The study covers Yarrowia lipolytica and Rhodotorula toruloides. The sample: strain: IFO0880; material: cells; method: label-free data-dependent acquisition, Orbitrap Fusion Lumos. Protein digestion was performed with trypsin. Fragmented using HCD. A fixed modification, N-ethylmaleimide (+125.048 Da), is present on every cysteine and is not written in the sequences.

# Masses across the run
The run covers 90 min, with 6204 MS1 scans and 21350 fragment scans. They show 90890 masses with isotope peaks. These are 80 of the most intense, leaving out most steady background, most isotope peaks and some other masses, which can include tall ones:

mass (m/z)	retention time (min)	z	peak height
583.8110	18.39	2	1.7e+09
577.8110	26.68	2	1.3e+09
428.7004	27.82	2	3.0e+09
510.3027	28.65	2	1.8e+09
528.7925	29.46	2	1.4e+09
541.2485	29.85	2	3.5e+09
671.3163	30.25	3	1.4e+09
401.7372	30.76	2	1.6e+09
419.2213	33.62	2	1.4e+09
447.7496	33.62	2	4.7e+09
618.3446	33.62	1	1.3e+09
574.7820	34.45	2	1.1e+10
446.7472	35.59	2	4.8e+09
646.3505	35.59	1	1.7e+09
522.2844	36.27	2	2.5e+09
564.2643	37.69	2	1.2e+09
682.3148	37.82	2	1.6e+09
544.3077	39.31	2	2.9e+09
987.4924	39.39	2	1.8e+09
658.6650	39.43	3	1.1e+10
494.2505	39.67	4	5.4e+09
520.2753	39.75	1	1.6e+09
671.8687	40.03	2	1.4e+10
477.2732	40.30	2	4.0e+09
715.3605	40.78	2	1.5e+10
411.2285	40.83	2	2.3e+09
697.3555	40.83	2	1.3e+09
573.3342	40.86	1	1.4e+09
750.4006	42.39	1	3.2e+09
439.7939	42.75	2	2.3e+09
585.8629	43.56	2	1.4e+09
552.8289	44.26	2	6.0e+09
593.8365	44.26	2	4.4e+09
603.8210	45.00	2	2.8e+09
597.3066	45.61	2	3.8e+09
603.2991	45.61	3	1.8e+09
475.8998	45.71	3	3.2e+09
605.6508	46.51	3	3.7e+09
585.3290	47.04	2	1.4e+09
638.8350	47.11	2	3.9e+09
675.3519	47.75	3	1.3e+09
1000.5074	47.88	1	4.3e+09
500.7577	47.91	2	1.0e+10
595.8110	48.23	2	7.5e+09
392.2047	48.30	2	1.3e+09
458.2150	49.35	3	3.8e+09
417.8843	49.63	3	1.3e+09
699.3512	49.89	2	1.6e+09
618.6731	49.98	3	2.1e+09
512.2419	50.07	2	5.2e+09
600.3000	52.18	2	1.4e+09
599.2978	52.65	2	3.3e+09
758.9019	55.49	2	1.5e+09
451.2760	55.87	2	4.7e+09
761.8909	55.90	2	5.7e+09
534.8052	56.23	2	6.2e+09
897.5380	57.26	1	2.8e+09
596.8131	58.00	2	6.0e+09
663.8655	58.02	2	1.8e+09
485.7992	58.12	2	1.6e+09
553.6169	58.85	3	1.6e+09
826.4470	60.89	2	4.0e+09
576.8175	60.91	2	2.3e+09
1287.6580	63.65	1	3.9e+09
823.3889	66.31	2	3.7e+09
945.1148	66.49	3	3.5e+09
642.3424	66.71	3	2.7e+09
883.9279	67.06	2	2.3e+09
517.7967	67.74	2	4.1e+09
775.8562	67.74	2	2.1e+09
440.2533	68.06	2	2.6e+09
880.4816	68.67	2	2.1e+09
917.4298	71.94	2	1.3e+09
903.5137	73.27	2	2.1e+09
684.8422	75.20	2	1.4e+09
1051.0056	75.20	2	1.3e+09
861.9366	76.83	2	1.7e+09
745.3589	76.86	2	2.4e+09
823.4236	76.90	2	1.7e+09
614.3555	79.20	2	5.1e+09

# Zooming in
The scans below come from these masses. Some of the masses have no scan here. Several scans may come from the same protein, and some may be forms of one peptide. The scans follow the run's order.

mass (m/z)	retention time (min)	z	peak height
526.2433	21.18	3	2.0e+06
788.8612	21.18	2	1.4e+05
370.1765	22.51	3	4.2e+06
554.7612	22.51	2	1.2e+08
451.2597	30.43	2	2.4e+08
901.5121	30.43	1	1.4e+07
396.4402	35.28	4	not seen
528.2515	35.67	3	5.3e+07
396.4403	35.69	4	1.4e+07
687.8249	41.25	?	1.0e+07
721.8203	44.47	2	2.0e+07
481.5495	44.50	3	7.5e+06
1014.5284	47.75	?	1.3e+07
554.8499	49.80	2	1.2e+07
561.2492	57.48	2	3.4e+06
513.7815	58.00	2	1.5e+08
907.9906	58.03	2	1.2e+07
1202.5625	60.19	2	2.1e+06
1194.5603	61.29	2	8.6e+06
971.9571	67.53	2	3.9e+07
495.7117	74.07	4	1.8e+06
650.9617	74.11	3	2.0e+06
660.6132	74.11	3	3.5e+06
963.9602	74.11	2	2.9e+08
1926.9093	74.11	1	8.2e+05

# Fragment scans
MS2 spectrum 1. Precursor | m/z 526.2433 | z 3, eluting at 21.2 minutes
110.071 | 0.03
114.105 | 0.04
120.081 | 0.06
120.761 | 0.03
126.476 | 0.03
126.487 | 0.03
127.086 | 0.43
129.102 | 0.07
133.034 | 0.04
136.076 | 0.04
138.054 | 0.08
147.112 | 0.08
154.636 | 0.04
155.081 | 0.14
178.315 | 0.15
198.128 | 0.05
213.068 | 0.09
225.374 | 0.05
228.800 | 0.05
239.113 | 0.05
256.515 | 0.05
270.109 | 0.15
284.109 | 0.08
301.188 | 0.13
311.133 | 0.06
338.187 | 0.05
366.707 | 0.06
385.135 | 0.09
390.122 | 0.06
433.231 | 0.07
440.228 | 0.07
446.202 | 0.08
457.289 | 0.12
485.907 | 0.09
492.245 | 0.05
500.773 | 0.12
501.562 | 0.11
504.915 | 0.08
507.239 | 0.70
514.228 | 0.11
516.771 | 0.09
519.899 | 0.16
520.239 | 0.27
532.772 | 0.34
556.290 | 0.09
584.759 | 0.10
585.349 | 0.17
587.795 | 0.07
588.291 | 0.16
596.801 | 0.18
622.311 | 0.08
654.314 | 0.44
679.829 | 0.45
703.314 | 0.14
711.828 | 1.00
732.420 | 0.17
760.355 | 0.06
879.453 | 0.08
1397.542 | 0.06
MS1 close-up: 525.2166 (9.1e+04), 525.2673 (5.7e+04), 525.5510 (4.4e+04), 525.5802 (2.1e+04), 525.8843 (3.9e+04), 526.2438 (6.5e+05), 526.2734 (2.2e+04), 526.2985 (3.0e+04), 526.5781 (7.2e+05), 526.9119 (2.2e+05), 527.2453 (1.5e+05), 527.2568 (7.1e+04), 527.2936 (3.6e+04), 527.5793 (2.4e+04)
Best candidate: GPDDQGQM(ox)FQRPGK
Reliability: firm
Alternatives: none
Source protein: quinol--cytochrome-c reductase (RHTO0S_01e16226g, A0A061AGC8)
Interpreted peaks:
120.081	Imm-F
127.086	a2
129.102	y1-H2O
147.112	y1
155.081	b2
270.109	b3
301.188	y3
385.135	b4
440.228	y7^2+
457.289	y4
500.773	y9-CH4SO^2+
504.915	prec-CH4SO^3+
507.239	y13^3+
520.239	prec-H2O^3+
532.772	y9^2+
585.349	y5
588.291	y10-NH3^2+
596.801	y10^2+
622.311	y11-CH4SO^2+
654.314	y11^2+
679.829	y12-CH4SO^2+
703.314	y12-NH3^2+
711.828	y12^2+
732.420	y6
760.355	y13^2+
879.453	y7

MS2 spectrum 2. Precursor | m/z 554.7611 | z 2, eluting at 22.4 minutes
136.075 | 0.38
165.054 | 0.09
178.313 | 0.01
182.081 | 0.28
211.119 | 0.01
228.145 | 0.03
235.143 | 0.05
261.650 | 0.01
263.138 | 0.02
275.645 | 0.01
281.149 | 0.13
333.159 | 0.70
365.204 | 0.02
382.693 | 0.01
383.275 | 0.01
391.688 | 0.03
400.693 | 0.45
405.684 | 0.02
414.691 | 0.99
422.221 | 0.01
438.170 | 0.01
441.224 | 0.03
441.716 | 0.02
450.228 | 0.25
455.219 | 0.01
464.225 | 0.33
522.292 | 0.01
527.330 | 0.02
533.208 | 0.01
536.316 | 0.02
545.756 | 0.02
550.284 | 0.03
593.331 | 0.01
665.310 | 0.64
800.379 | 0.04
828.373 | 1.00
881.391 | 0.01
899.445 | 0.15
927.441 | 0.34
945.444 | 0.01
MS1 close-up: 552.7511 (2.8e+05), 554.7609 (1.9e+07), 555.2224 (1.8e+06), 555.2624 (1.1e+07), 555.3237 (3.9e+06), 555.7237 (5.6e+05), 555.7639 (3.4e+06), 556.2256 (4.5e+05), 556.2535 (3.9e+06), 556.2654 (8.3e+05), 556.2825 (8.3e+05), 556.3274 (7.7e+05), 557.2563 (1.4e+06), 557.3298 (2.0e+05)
Best candidate: ARHGGADYVY
Reliability: firm
Alternatives: none
Source protein: quinol--cytochrome-c reductase (RHTO0S_01e16226g, A0A061AGC8)
Interpreted peaks:
136.075	Imm-Y
182.081	y1
211.119	b2-NH3
228.145	b2
263.138	y2-H2O
275.645	b6^2+
281.149	y2
333.159	b7^2+
365.204	b3
405.684	b8-H2O^2+
414.691	b8^2+
422.221	b4
455.219	b9-H2O^2+
464.225	b9^2+
522.292	a6
545.756	prec-H2O^2+
550.284	b6
665.310	b7
800.379	a8
828.373	b8
899.445	a9
927.441	b9

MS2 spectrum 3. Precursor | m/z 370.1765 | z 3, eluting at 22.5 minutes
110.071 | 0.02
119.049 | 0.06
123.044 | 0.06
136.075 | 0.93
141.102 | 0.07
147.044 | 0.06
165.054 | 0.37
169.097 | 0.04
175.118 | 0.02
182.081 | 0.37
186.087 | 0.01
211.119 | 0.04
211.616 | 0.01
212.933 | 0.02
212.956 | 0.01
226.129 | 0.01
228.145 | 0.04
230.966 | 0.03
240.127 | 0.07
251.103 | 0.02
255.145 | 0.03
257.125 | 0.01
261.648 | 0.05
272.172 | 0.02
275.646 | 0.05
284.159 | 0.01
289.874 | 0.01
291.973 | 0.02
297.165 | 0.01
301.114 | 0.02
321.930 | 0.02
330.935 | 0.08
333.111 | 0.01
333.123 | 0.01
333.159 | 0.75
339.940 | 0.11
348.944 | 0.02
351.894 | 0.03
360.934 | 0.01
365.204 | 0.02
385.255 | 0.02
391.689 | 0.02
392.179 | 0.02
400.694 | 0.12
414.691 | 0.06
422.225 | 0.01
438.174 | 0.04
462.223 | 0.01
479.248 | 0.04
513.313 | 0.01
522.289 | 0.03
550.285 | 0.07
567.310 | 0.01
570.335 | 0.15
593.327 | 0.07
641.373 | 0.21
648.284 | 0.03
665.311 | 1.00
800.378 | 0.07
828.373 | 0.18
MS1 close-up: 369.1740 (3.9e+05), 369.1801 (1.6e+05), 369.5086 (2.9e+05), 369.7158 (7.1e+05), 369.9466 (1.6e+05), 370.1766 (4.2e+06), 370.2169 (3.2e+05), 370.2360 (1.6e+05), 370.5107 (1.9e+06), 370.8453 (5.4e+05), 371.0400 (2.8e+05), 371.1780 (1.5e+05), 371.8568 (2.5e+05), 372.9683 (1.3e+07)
Same neutral mass as scan 2, at another charge and at about the same time. Recurring here: scan 2's b4, b6, b6^2+, b7, b7^2+, b8, b8^2+ and y1.
Best candidate: ARHGGADYVY
Reliability: firm
Alternatives: none
Source protein: quinol--cytochrome-c reductase (RHTO0S_01e16226g, A0A061AGC8)
Interpreted peaks:
110.071	Imm-H
136.075	Imm-Y
182.081	y1
186.087	internal-GGA
211.119	b2-NH3
211.616	b4^2+
228.145	b2
240.127	b5^2+
275.646	b6^2+
301.114	internal-GGAD
333.159	b7^2+
365.204	b3
414.691	b8^2+
422.225	b4
462.223	b5-NH3
479.248	b5
522.289	a6
550.285	b6
648.284	b7-NH3
665.311	b7
800.378	a8
828.373	b8

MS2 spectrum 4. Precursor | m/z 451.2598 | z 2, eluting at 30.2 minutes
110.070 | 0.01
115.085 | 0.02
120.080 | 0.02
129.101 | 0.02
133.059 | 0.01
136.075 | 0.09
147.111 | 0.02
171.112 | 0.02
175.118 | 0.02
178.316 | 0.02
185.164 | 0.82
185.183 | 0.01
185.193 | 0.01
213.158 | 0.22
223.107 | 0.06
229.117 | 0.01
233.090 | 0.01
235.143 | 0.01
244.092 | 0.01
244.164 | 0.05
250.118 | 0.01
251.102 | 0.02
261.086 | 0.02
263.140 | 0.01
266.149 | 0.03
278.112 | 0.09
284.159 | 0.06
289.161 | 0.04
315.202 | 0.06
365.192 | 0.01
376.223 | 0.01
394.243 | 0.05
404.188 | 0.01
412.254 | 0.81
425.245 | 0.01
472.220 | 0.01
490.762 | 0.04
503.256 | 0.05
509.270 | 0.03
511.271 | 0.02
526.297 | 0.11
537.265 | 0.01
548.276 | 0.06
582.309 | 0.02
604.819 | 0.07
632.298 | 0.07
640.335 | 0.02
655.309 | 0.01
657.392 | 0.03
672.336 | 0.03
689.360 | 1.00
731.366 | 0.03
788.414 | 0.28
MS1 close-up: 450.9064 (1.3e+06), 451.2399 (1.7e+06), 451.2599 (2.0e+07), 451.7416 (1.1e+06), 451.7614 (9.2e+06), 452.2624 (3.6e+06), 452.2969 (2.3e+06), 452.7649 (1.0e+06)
Best candidate: LVYNPPAK
Reliability: firm
Alternatives: none
Source protein: quinol--cytochrome-c reductase (RHTO0S_01e16226g, A0A061AGC8)
Interpreted peaks:
129.101	y1-H2O
136.075	Imm-Y
147.111	y1
185.164	a2
213.158	b2
235.143	internal-VY-CO
250.118	internal-YN-CO
263.140	internal-VY
266.149	internal-PPA
278.112	internal-YN
315.202	y3
376.223	b3
394.243	y4-H2O
412.254	y4
472.220	internal-YNPP
509.270	y5-NH3
526.297	y5
672.336	y6-NH3
689.360	y6

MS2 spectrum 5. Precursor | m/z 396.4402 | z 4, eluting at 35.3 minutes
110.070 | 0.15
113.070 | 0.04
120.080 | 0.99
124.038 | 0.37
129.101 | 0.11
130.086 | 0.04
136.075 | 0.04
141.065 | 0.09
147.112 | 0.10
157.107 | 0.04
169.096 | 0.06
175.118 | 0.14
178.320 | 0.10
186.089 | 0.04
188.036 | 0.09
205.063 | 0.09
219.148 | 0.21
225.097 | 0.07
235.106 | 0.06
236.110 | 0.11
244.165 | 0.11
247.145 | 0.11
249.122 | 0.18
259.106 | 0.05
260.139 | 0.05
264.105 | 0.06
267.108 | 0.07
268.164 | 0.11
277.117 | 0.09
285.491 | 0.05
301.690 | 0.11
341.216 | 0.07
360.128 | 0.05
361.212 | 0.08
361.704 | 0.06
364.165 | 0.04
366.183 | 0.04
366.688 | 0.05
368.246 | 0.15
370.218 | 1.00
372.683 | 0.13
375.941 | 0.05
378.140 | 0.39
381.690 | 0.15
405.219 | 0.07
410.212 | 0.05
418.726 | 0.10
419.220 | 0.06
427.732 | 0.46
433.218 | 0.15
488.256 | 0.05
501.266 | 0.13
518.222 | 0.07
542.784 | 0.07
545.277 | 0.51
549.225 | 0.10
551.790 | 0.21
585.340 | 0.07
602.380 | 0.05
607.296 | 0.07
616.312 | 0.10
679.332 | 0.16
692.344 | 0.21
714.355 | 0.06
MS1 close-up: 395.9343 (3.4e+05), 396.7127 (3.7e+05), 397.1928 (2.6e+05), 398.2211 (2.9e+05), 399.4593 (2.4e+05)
Best candidate: GM(ox)FETFDHSAIRR
Reliability: firm
Alternatives: none
Source protein: quinol--cytochrome-c reductase (RHTO0S_01e16226g, A0A061AGC8)
Interpreted peaks:
110.070	Imm-H
120.080	Imm-F
141.065	b2-CH4SO
157.107	y1-H2O
175.118	y1
205.063	b2
225.097	internal-HS
247.145	y6^3+
249.122	internal-TF
259.106	internal-FE-H2O
277.117	internal-FE
285.491	y7^3+
301.690	y5^2+
361.212	y6-H2O^2+
361.704	y6-NH3^2+
370.218	y6^2+
418.726	y7-H2O^2+
419.220	y7-NH3^2+
427.732	y7^2+
501.266	y8^2+
518.222	b5-CH4SO
542.784	y9-H2O^2+
551.790	y9^2+
585.340	y5-NH3
616.312	y10^2+

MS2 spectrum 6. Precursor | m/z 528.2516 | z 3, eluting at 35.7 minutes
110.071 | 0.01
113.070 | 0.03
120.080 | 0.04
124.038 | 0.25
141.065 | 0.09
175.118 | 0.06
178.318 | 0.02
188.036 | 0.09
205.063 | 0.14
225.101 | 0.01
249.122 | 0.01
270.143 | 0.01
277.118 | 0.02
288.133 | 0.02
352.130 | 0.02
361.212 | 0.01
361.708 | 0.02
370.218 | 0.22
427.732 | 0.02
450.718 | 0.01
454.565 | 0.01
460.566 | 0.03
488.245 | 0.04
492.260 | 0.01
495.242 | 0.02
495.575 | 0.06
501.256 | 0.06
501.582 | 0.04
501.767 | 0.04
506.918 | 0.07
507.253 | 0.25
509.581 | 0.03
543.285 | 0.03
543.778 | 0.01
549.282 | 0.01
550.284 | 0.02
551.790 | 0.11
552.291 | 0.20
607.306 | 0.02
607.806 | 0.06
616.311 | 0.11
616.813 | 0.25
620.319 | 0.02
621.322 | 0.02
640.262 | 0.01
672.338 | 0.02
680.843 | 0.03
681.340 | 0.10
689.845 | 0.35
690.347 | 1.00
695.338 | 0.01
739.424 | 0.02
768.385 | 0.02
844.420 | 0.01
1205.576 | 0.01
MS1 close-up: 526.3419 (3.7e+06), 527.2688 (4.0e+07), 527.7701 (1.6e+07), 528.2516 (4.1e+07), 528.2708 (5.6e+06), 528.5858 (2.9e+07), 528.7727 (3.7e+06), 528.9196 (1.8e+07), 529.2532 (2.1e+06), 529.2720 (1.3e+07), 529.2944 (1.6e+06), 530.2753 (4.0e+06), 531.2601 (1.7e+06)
The same neutral mass as scan 5, at another charge and at about the same time. Recurring here: that scan's b2, y1, y6^2+, y7^2+, y9^2+ and y10^2+.
Best candidate: GM(ox)FETFDHSAIRR
Reliability: firm
Alternatives: none
Source protein: quinol--cytochrome-c reductase (RHTO0S_01e16226g, A0A061AGC8)
Interpreted peaks:
110.071	Imm-H
120.080	Imm-F
141.065	b2-CH4SO
175.118	y1
205.063	b2
288.133	b3-CH4SO
352.130	b3
361.212	y6-H2O^2+
361.708	y6-NH3^2+
370.218	y6^2+
427.732	y7^2+
492.260	y8-H2O^2+
506.918	prec-CH4SO^3+
551.790	y9^2+
607.306	y10-H2O^2+
616.311	y10^2+
680.843	y11-H2O^2+
689.845	y11^2+
739.424	y6

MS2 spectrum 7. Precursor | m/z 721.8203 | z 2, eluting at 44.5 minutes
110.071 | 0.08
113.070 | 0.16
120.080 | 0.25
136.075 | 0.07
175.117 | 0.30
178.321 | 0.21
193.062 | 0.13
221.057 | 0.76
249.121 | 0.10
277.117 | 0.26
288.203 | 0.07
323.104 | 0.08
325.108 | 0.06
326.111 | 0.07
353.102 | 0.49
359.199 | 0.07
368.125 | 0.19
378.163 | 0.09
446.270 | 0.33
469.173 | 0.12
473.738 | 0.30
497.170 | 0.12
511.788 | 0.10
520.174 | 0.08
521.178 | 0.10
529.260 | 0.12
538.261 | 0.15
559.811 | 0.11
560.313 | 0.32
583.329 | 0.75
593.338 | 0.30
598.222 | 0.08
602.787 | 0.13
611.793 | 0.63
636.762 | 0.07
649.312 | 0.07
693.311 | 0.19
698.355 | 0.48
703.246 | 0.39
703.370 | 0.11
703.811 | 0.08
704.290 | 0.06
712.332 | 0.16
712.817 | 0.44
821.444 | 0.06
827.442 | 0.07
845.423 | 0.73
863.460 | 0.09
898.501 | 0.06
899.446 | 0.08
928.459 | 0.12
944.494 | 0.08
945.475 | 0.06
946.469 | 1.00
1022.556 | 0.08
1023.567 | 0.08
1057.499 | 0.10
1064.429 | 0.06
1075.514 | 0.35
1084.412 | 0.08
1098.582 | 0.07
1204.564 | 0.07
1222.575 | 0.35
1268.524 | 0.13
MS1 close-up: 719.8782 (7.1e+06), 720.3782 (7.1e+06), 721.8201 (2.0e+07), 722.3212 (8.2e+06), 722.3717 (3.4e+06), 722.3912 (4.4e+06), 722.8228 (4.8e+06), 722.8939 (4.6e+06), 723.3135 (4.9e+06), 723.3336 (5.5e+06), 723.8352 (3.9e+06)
Best candidate: GM(diox)FETFDHSAIR
Reliability: good
Alternatives: none
Source protein: quinol--cytochrome-c reductase (RHTO0S_01e16226g, A0A061AGC8)
Interpreted peaks:
110.071	Imm-H
120.080	Imm-F
175.117	y1
193.062	a2
221.057	b2
249.121	internal-TF
277.117	internal-FE
288.203	y2
368.125	b3
378.163	internal-FET
446.270	y4
469.173	a4
473.738	y8^2+
497.170	b4
529.260	y9-H2O^2+
538.261	y9^2+
583.329	y5
598.222	b5
602.787	y10-H2O^2+
611.793	y10^2+
693.311	y11^2+
698.355	y6
712.817	prec-H2O^2+
845.423	y7
928.459	y8-H2O
946.469	y8
1057.499	y9-H2O
1075.514	y9
1084.412	b9
1204.564	y10-H2O
1222.575	y10
1268.524	b11

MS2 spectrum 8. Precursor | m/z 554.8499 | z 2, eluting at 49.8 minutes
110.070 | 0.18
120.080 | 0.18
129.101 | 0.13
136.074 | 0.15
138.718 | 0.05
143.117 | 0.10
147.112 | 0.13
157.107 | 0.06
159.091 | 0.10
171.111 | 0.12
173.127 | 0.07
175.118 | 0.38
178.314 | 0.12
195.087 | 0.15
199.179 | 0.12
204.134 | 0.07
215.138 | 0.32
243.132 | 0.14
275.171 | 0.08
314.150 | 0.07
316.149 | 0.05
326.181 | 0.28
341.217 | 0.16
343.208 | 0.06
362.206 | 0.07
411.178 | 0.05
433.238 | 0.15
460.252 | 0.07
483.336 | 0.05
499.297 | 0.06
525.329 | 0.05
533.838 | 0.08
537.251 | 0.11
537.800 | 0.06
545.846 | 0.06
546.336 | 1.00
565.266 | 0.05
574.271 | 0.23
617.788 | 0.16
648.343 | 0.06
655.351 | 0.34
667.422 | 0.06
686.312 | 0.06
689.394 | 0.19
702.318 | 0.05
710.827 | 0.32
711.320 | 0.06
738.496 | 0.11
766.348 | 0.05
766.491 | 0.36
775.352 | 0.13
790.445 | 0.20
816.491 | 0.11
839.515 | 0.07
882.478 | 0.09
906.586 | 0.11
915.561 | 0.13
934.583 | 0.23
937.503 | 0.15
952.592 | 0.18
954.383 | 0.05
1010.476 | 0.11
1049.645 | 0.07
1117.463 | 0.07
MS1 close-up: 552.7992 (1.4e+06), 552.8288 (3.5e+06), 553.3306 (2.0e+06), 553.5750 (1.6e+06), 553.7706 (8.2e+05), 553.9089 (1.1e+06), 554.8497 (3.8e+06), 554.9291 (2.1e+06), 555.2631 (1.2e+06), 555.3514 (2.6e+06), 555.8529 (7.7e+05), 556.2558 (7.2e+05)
Best candidate: RINLLGVPAR
Reliability: good
Alternatives: none
Source protein: BY PROTMAP: gi|472586460|gb|EMS23988.1| ubiquitin-conjugating enzyme E2 Q [Rhodosporidium toruloides NP11] gi|647397451|emb|CDR40455.1| RHTO0S05e03730g1_1 [Rhodosporidium toruloides] (FGENESH: predicted gene_6.390, A0A0K3CGA7)
Interpreted peaks:
157.107	y1-H2O
175.118	y1
326.181	y3-NH3
341.217	internal-INL
343.208	y3
499.297	y5
545.846	prec-H2O^2+
546.336	prec-NH3^2+
667.422	b6
738.496	a7
766.491	b7
839.515	y8
906.586	a9
934.583	b9
952.592	y9

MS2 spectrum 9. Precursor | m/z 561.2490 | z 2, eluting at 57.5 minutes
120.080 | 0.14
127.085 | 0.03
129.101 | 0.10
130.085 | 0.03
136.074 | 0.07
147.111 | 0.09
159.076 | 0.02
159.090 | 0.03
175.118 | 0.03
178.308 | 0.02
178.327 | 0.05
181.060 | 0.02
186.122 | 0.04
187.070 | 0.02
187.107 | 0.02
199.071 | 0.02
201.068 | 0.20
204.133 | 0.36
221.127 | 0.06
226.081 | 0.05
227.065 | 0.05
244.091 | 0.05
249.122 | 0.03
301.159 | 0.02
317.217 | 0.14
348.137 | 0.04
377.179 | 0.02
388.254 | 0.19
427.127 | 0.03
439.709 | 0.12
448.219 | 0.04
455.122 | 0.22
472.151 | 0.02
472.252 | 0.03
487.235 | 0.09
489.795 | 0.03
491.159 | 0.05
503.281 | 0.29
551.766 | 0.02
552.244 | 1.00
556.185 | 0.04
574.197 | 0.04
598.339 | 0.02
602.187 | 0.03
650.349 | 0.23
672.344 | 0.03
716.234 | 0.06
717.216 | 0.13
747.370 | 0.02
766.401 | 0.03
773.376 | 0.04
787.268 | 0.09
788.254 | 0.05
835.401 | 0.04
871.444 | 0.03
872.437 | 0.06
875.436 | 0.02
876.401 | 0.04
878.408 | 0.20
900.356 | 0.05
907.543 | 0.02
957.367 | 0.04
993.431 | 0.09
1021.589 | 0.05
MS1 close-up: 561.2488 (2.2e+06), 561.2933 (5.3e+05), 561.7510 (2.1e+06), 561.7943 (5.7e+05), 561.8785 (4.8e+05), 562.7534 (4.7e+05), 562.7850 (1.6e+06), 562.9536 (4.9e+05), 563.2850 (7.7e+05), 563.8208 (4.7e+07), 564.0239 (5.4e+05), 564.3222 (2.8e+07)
Best candidate: QDCFDALGK
Reliability: firm
Alternatives: none
Source protein: Glycoside hydrolase, family 5 (Rt10032_c08g3677, A0A511KH10)
Interpreted peaks:
120.080	Imm-F
129.101	y1-H2O
130.085	y1-NH3
147.111	y1
159.076	internal-DA-CO
186.122	y2-H2O
187.070	internal-DA
187.107	y2-NH3
204.133	y2
226.081	b2-H2O
227.065	b2-NH3
244.091	b2
317.217	y3
388.254	y4
439.709	y7^2+
455.122	b3-NH3
472.151	b3
491.159	internal-DCF
503.281	y5
552.244	prec-H2O^2+
602.187	b4-NH3
650.349	y6
716.234	b5-H2O
717.216	b5-NH3
787.268	b6-H2O
788.254	b6-NH3
878.408	y7
900.356	b7-H2O
957.367	b8-H2O
993.431	y8

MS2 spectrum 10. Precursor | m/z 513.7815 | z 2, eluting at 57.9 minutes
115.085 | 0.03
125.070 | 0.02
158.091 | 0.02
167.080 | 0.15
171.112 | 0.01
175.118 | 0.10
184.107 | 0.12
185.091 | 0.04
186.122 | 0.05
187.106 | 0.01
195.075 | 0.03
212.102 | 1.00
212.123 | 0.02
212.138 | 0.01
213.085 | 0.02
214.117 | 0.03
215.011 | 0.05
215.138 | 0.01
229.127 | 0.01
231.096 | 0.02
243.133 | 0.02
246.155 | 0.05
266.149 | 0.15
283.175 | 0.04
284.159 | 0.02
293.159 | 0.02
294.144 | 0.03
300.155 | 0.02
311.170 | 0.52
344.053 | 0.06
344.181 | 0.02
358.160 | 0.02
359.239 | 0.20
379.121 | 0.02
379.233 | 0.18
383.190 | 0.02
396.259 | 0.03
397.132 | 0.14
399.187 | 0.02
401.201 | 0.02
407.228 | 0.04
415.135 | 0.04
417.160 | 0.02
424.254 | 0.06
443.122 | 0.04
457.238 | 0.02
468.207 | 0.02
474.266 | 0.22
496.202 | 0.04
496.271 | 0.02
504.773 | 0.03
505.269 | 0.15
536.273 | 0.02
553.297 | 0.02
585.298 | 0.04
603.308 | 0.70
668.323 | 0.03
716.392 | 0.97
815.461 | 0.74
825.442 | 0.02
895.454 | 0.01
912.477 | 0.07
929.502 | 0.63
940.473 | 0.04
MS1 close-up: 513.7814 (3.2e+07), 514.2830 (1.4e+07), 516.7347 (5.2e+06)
Best candidate: PNVLEDLAR
Reliability: firm
Alternatives: none
Source protein: DNA-directed DNA polymerase (RHTO0S_01e10374g, A0A061AEH1)
Interpreted peaks:
158.091	y1-NH3
175.118	y1
184.107	a2
186.122	internal-NV-CO
195.075	b2-NH3
212.102	b2
214.117	internal-NV
215.138	internal-LE-CO
229.127	y2-NH3
243.133	internal-LE
246.155	y2
283.175	a3
293.159	b3-H2O
294.144	b3-NH3
300.155	internal-DLA
311.170	b3
358.160	internal-LED
359.239	y3
396.259	a4
407.228	b4-NH3
424.254	b4
457.238	y4-NH3
474.266	y4
504.773	prec-H2O^2+
505.269	prec-NH3^2+
536.273	b5-NH3
553.297	b5
585.298	y5-H2O
603.308	y5
668.323	b6
716.392	y6
815.461	y7
912.477	y8-NH3
929.502	y8

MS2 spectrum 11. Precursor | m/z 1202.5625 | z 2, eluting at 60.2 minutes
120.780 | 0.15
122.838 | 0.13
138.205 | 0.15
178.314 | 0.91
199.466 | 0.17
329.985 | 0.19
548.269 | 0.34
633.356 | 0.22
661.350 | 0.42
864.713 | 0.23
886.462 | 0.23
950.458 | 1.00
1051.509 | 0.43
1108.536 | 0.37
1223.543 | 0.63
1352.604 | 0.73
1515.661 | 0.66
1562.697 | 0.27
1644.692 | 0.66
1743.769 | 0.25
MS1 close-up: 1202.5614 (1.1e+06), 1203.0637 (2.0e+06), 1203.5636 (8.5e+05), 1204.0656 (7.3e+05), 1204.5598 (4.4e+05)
Best candidate: VLYDGLVEYEDGTPATTSQM(ox)AK
Reliability: good
Alternatives: none
Source protein: quinol--cytochrome-c reductase (RHTO0S_01e16226g, A0A061AGC8)
Interpreted peaks:
548.269	b5
633.356	a6
661.350	b6
886.462	y9-CH4SO
950.458	y9
1051.509	y10
1108.536	y11
1223.543	y12
1352.604	y13
1515.661	y14
1644.692	y15
1743.769	y16

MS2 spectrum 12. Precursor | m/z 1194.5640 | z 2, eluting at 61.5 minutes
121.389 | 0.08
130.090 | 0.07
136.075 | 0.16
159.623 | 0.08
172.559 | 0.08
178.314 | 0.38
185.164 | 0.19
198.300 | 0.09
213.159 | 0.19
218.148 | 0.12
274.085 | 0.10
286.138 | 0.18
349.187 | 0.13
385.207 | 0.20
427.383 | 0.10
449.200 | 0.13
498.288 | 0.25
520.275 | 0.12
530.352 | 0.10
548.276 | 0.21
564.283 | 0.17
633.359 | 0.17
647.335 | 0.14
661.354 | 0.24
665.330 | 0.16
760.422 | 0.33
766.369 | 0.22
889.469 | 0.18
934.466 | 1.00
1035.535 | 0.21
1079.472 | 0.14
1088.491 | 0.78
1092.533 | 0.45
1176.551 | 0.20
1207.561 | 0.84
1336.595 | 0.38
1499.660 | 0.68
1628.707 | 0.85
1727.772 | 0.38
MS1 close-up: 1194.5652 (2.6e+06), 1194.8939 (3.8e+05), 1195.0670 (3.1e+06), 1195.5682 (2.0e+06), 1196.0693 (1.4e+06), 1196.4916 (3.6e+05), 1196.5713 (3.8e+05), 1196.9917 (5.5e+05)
Compared with scan 11, the neutral mass is about 16.00 Da lighter. Recurring here: scan 11's b5 and b6. Shifted by that mass: scan 11's y9 to 934.466, y11 to 1092.533, y12 to 1207.561, y13 to 1336.595, y14 to 1499.660.
Best candidate: VLYDGLVEYEDGTPATTSQMAK
Reliability: firm
Alternatives: none
Source protein: quinol--cytochrome-c reductase (RHTO0S_01e16226g, A0A061AGC8)
Interpreted peaks:
136.075	Imm-Y
185.164	a2
213.159	b2
218.148	y2
286.138	internal-DGL
349.187	y3
385.207	internal-DGLV
449.200	internal-LYDG
520.275	a5
548.276	b5
564.283	y5
633.359	a6
661.354	b6
665.330	y6
760.422	b7
766.369	y7
889.469	b8
934.466	y9
1079.472	y20-H2O^2+
1088.491	y20^2+
1092.533	y11
1207.561	y12
1336.595	y13
1499.660	y14
1628.707	y15
1727.772	y16

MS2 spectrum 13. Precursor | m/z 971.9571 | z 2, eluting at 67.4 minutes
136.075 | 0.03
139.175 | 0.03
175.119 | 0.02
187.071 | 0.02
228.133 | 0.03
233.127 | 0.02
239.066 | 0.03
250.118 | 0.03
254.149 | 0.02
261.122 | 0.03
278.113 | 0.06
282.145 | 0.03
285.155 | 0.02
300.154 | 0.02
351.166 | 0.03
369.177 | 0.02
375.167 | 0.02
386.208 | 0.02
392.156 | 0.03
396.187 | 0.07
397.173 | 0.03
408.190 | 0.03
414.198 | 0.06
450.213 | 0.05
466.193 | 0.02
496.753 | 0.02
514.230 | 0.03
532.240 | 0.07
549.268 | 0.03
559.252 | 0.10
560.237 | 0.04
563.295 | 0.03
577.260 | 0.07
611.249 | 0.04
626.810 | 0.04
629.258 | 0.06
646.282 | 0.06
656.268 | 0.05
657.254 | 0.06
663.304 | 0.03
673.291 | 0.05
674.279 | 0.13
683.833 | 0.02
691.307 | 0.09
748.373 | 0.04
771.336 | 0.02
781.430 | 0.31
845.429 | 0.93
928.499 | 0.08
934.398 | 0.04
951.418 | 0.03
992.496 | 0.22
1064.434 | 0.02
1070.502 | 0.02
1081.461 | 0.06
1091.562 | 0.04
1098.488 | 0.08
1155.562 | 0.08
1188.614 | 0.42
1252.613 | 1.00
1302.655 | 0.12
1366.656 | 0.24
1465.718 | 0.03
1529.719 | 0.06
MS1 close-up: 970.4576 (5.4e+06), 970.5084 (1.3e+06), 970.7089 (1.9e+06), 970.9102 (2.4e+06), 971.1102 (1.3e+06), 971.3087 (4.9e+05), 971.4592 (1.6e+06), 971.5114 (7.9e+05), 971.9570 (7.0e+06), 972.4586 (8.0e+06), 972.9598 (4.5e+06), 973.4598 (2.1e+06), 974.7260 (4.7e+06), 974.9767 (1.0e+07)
Best candidate: EGLNYNPYFPGGAIGM(ox)AR
Reliability: firm
Alternatives: none
Source protein: quinol--cytochrome-c reductase (RHTO0S_01e16226g, A0A061AGC8)
Interpreted peaks:
136.075	Imm-Y
175.119	y1
187.071	b2
228.133	internal-LN
233.127	internal-PY-CO
250.118	internal-NY-CO
261.122	internal-PY
278.113	internal-NY
282.145	b3-H2O
285.155	internal-GLN
300.154	b3
375.167	internal-YNP
392.156	internal-NYN
396.187	b4-H2O
397.173	b4-NH3
408.190	internal-PYF
414.198	b4
450.213	y4
496.753	y10^2+
549.268	a5
559.252	b5-H2O
560.237	b5-NH3
563.295	y5
577.260	b5
626.810	y12^2+
663.304	a6
673.291	b6-H2O
674.279	b6-NH3
683.833	y13^2+
691.307	b6
748.373	y8
771.336	b7-NH3
781.430	y9-CH4SO
845.429	y9
928.499	y10-CH4SO
934.398	b8-NH3
951.418	b8
992.496	y10
1081.461	b9-NH3
1091.562	y11-CH4SO
1098.488	b9
1155.562	y11
1188.614	y12-CH4SO
1252.613	y12
1302.655	y13-CH4SO
1366.656	y13
1465.718	y14-CH4SO
1529.719	y14

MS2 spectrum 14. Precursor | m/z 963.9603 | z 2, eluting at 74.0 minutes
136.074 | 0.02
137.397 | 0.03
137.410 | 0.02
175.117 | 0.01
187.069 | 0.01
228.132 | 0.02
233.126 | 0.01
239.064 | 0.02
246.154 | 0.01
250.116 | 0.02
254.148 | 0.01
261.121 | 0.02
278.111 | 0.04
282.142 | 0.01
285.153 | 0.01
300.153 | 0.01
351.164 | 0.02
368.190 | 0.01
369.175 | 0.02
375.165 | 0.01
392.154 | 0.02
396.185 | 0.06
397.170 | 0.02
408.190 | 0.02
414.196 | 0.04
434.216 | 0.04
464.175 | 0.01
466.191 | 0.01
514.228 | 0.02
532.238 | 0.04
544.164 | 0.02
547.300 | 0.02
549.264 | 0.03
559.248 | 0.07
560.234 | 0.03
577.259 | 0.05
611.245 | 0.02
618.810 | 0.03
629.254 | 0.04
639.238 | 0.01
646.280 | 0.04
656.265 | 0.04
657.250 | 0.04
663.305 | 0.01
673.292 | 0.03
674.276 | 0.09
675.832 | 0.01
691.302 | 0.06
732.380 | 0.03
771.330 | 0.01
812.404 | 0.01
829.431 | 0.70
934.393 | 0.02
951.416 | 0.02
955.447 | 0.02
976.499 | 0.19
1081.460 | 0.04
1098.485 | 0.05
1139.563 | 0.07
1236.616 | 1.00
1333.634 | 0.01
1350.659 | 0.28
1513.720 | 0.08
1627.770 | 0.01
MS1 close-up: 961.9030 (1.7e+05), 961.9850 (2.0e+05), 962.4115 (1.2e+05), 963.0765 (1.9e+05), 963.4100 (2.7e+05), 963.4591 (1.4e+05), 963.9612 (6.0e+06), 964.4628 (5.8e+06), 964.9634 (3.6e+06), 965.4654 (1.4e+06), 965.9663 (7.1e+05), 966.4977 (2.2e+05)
Relative to scan 13, this peptide measures about 15.99 Da lighter. Shared peaks include scan 13's b2, b3, b4, b5, b6, b8, b9 and y1. Moved by the same mass: that scan's y4 to 434.216, y5 to 547.300, y8 to 732.380, y9 to 829.431, y10 to 976.499.
Best candidate: EGLNYNPYFPGGAIGMAR
Reliability: firm
Alternatives: none
Source protein: quinol--cytochrome-c reductase (RHTO0S_01e16226g, A0A061AGC8)
Interpreted peaks:
136.074	Imm-Y
175.117	y1
187.069	b2
228.132	internal-LN
233.126	internal-PY-CO
246.154	y2
250.116	internal-NY-CO
261.121	internal-PY
278.111	internal-NY
282.142	b3-H2O
285.153	internal-GLN
300.153	b3
375.165	internal-YNP
392.154	internal-NYN
396.185	b4-H2O
397.170	b4-NH3
408.190	internal-PYF
414.196	b4
434.216	y4
547.300	y5
549.264	a5
559.248	b5-H2O
560.234	b5-NH3
577.259	b5
618.810	y12^2+
663.305	a6
673.292	b6-H2O
674.276	b6-NH3
675.832	y13^2+
691.302	b6
732.380	y8
771.330	b7-NH3
812.404	y9-NH3
829.431	y9
934.393	b8-NH3
951.416	b8
955.447	prec-NH3^2+
976.499	y10
1081.460	b9-NH3
1098.485	b9
1139.563	y11
1236.616	y12
1333.634	y13-NH3
1350.659	y13
1513.720	y14
1627.770	y15

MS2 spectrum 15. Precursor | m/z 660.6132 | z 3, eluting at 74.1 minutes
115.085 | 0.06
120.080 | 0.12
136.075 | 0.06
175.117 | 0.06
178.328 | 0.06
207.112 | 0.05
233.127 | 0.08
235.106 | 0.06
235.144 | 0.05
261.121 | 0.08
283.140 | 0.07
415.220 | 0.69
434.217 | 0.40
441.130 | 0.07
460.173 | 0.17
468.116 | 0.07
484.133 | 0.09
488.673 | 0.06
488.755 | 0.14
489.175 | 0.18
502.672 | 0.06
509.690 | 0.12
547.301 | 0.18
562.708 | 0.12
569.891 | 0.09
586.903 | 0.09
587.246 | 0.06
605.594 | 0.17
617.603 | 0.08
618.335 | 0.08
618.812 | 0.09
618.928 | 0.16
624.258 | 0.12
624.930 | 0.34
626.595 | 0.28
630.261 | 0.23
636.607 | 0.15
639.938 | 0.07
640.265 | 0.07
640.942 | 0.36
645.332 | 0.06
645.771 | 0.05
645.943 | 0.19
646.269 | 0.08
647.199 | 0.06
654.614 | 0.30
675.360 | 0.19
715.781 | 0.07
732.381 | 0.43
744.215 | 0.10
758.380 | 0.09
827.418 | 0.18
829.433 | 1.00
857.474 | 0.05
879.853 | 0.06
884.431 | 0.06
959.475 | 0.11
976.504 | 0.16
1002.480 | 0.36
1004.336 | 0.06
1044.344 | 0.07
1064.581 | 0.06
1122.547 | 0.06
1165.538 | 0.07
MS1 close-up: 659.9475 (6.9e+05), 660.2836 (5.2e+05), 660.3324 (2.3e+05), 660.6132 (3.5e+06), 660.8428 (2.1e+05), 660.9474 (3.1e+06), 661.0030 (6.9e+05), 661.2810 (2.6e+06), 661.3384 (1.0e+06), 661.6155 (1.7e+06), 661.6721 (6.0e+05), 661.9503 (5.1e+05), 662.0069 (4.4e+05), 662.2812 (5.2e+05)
Relative to scan 14, the neutral mass is about 52.91 Da heavier. Recurring here: that scan's y1, y4, y5, y8, y9, y10 and y12^2+. Shifted by that mass: scan 14's b6 to 744.215, b8 to 1004.336.
Best candidate: EGLNYNPYFPGGAIGMAR + an iron(III) ion in place of three protons (+52.911 Da) (site open)
Reliability: good
Alternatives: none
Source protein: quinol--cytochrome-c reductase (RHTO0S_01e16226g, A0A061AGC8)
Interpreted peaks:
120.080	Imm-F
136.075	Imm-Y
175.117	y1
233.127	internal-PY-CO
261.121	internal-PY
283.140	internal-PGGA
415.220	y9^2+
434.217	y4
488.755	y10^2+
547.301	y5
618.335	y6
618.812	y12^2+
654.614	prec-H2O^3+
675.360	y7
732.381	y8
744.215	b6
829.433	y9
959.475	y10-NH3
976.504	y10
1004.336	b8
1122.547	y11-NH3

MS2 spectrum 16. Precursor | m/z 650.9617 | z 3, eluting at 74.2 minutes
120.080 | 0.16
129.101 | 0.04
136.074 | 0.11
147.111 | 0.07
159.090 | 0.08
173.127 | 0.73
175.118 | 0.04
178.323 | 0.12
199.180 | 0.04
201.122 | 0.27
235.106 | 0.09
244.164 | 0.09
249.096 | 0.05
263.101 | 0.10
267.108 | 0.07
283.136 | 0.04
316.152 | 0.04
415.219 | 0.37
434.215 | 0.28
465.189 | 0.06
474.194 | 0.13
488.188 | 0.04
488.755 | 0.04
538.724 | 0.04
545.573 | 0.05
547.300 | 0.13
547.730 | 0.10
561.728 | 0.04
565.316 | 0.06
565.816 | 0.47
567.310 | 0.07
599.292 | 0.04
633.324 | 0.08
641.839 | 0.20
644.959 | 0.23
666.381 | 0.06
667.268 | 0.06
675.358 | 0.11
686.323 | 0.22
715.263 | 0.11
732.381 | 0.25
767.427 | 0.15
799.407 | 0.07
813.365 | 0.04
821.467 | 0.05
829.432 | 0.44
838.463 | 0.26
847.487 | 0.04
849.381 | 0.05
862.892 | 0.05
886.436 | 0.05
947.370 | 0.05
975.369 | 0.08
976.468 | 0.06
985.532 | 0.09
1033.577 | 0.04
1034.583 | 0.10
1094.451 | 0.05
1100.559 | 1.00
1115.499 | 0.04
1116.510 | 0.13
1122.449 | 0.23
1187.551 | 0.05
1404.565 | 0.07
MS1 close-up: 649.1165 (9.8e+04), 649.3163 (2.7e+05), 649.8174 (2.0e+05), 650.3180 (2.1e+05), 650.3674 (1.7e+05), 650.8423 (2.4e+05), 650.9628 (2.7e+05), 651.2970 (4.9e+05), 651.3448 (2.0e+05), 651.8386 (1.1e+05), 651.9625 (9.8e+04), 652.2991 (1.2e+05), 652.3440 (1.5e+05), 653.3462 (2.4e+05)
Best candidate: EGLNYNPYFPGGAIGMAR with an aluminium ion in place of three protons (+23.958 Da); the site is not settled
Reliability: tentative
Alternatives: none
Source protein: quinol--cytochrome-c reductase (RHTO0S_01e16226g, A0A061AGC8), if the peptide is right
Interpreted peaks:
120.080	Imm-F
136.074	Imm-Y
175.118	y1
415.219	y9^2+
434.215	y4
488.755	y10^2+
547.300	y5
644.959	prec-H2O^3+
675.358	y7
715.263	b6
732.381	y8
829.432	y9
975.369	b8
1094.451	a9
1122.449	b9
1404.565	b13

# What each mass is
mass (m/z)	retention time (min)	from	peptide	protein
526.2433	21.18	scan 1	GPDDQGQM(ox)FQRPGK	quinol--cytochrome-c reductase (A0A061AGC8)
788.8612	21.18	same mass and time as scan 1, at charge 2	GPDDQGQM(ox)FQRPGK	quinol--cytochrome-c reductase (A0A061AGC8)
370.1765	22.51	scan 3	ARHGGADYVY	quinol--cytochrome-c reductase (A0A061AGC8)
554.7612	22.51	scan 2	ARHGGADYVY	quinol--cytochrome-c reductase (A0A061AGC8)
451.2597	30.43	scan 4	LVYNPPAK	quinol--cytochrome-c reductase (A0A061AGC8)
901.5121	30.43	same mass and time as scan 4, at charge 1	LVYNPPAK	quinol--cytochrome-c reductase (A0A061AGC8)
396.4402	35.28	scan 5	GM(ox)FETFDHSAIRR	quinol--cytochrome-c reductase (A0A061AGC8)
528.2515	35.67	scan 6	GM(ox)FETFDHSAIRR	quinol--cytochrome-c reductase (A0A061AGC8)
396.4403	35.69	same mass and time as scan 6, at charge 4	GM(ox)FETFDHSAIRR	quinol--cytochrome-c reductase (A0A061AGC8)
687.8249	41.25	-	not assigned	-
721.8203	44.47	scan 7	GM(diox)FETFDHSAIR	quinol--cytochrome-c reductase (A0A061AGC8)
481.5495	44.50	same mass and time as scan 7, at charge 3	GM(diox)FETFDHSAIR	quinol--cytochrome-c reductase (A0A061AGC8)
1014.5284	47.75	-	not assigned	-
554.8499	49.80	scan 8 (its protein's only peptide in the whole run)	RINLLGVPAR	BY PROTMAP: gi|472586460|gb|EMS23988.1| ubiquitin-conjugating enzyme E2 Q [Rhodosporidium toruloides NP11] gi|647397451|emb|CDR40455.1| RHTO0S05e03730g1_1 [Rhodosporidium toruloides] (A0A0K3CGA7) (rests on one peptide)
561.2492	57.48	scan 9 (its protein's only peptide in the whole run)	QDCFDALGK	Glycoside hydrolase, family 5 (A0A511KH10) (rests on one peptide)
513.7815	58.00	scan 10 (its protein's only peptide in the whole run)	PNVLEDLAR	DNA-directed DNA polymerase (A0A061AEH1) (rests on one peptide)
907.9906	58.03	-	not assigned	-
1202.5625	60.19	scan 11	VLYDGLVEYEDGTPATTSQM(ox)AK	quinol--cytochrome-c reductase (A0A061AGC8)
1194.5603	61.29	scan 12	VLYDGLVEYEDGTPATTSQMAK	quinol--cytochrome-c reductase (A0A061AGC8)
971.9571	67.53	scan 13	EGLNYNPYFPGGAIGM(ox)AR	quinol--cytochrome-c reductase (A0A061AGC8)
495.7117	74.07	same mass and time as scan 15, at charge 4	EGLNYNPYFPGGAIGMAR and an iron(III) ion in place of three protons (+52.911 Da), position not fixed by the fragments	quinol--cytochrome-c reductase (A0A061AGC8)
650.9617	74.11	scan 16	EGLNYNPYFPGGAIGMAR with an aluminium ion in place of three protons (+23.958 Da) (unlocalised) (only a guess)	quinol--cytochrome-c reductase (A0A061AGC8), if the peptide is right
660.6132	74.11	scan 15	EGLNYNPYFPGGAIGMAR with an iron(III) ion in place of three protons (+52.911 Da); the site is not settled	quinol--cytochrome-c reductase (A0A061AGC8)
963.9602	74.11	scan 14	EGLNYNPYFPGGAIGMAR	quinol--cytochrome-c reductase (A0A061AGC8)
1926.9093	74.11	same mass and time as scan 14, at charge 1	EGLNYNPYFPGGAIGMAR	quinol--cytochrome-c reductase (A0A061AGC8)

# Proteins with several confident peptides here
- Scans 1, 2, 3, 4, 5, 6, 7, 11, 12, 13, 14 and 15: 7 peptides of quinol--cytochrome-c reductase (RHTO0S_01e16226g, A0A061AGC8). These scans cover residues 89-101, 146-159, 192-201, 218-257 and 308-315 of its 315 residues. Scan 16 may belong here too.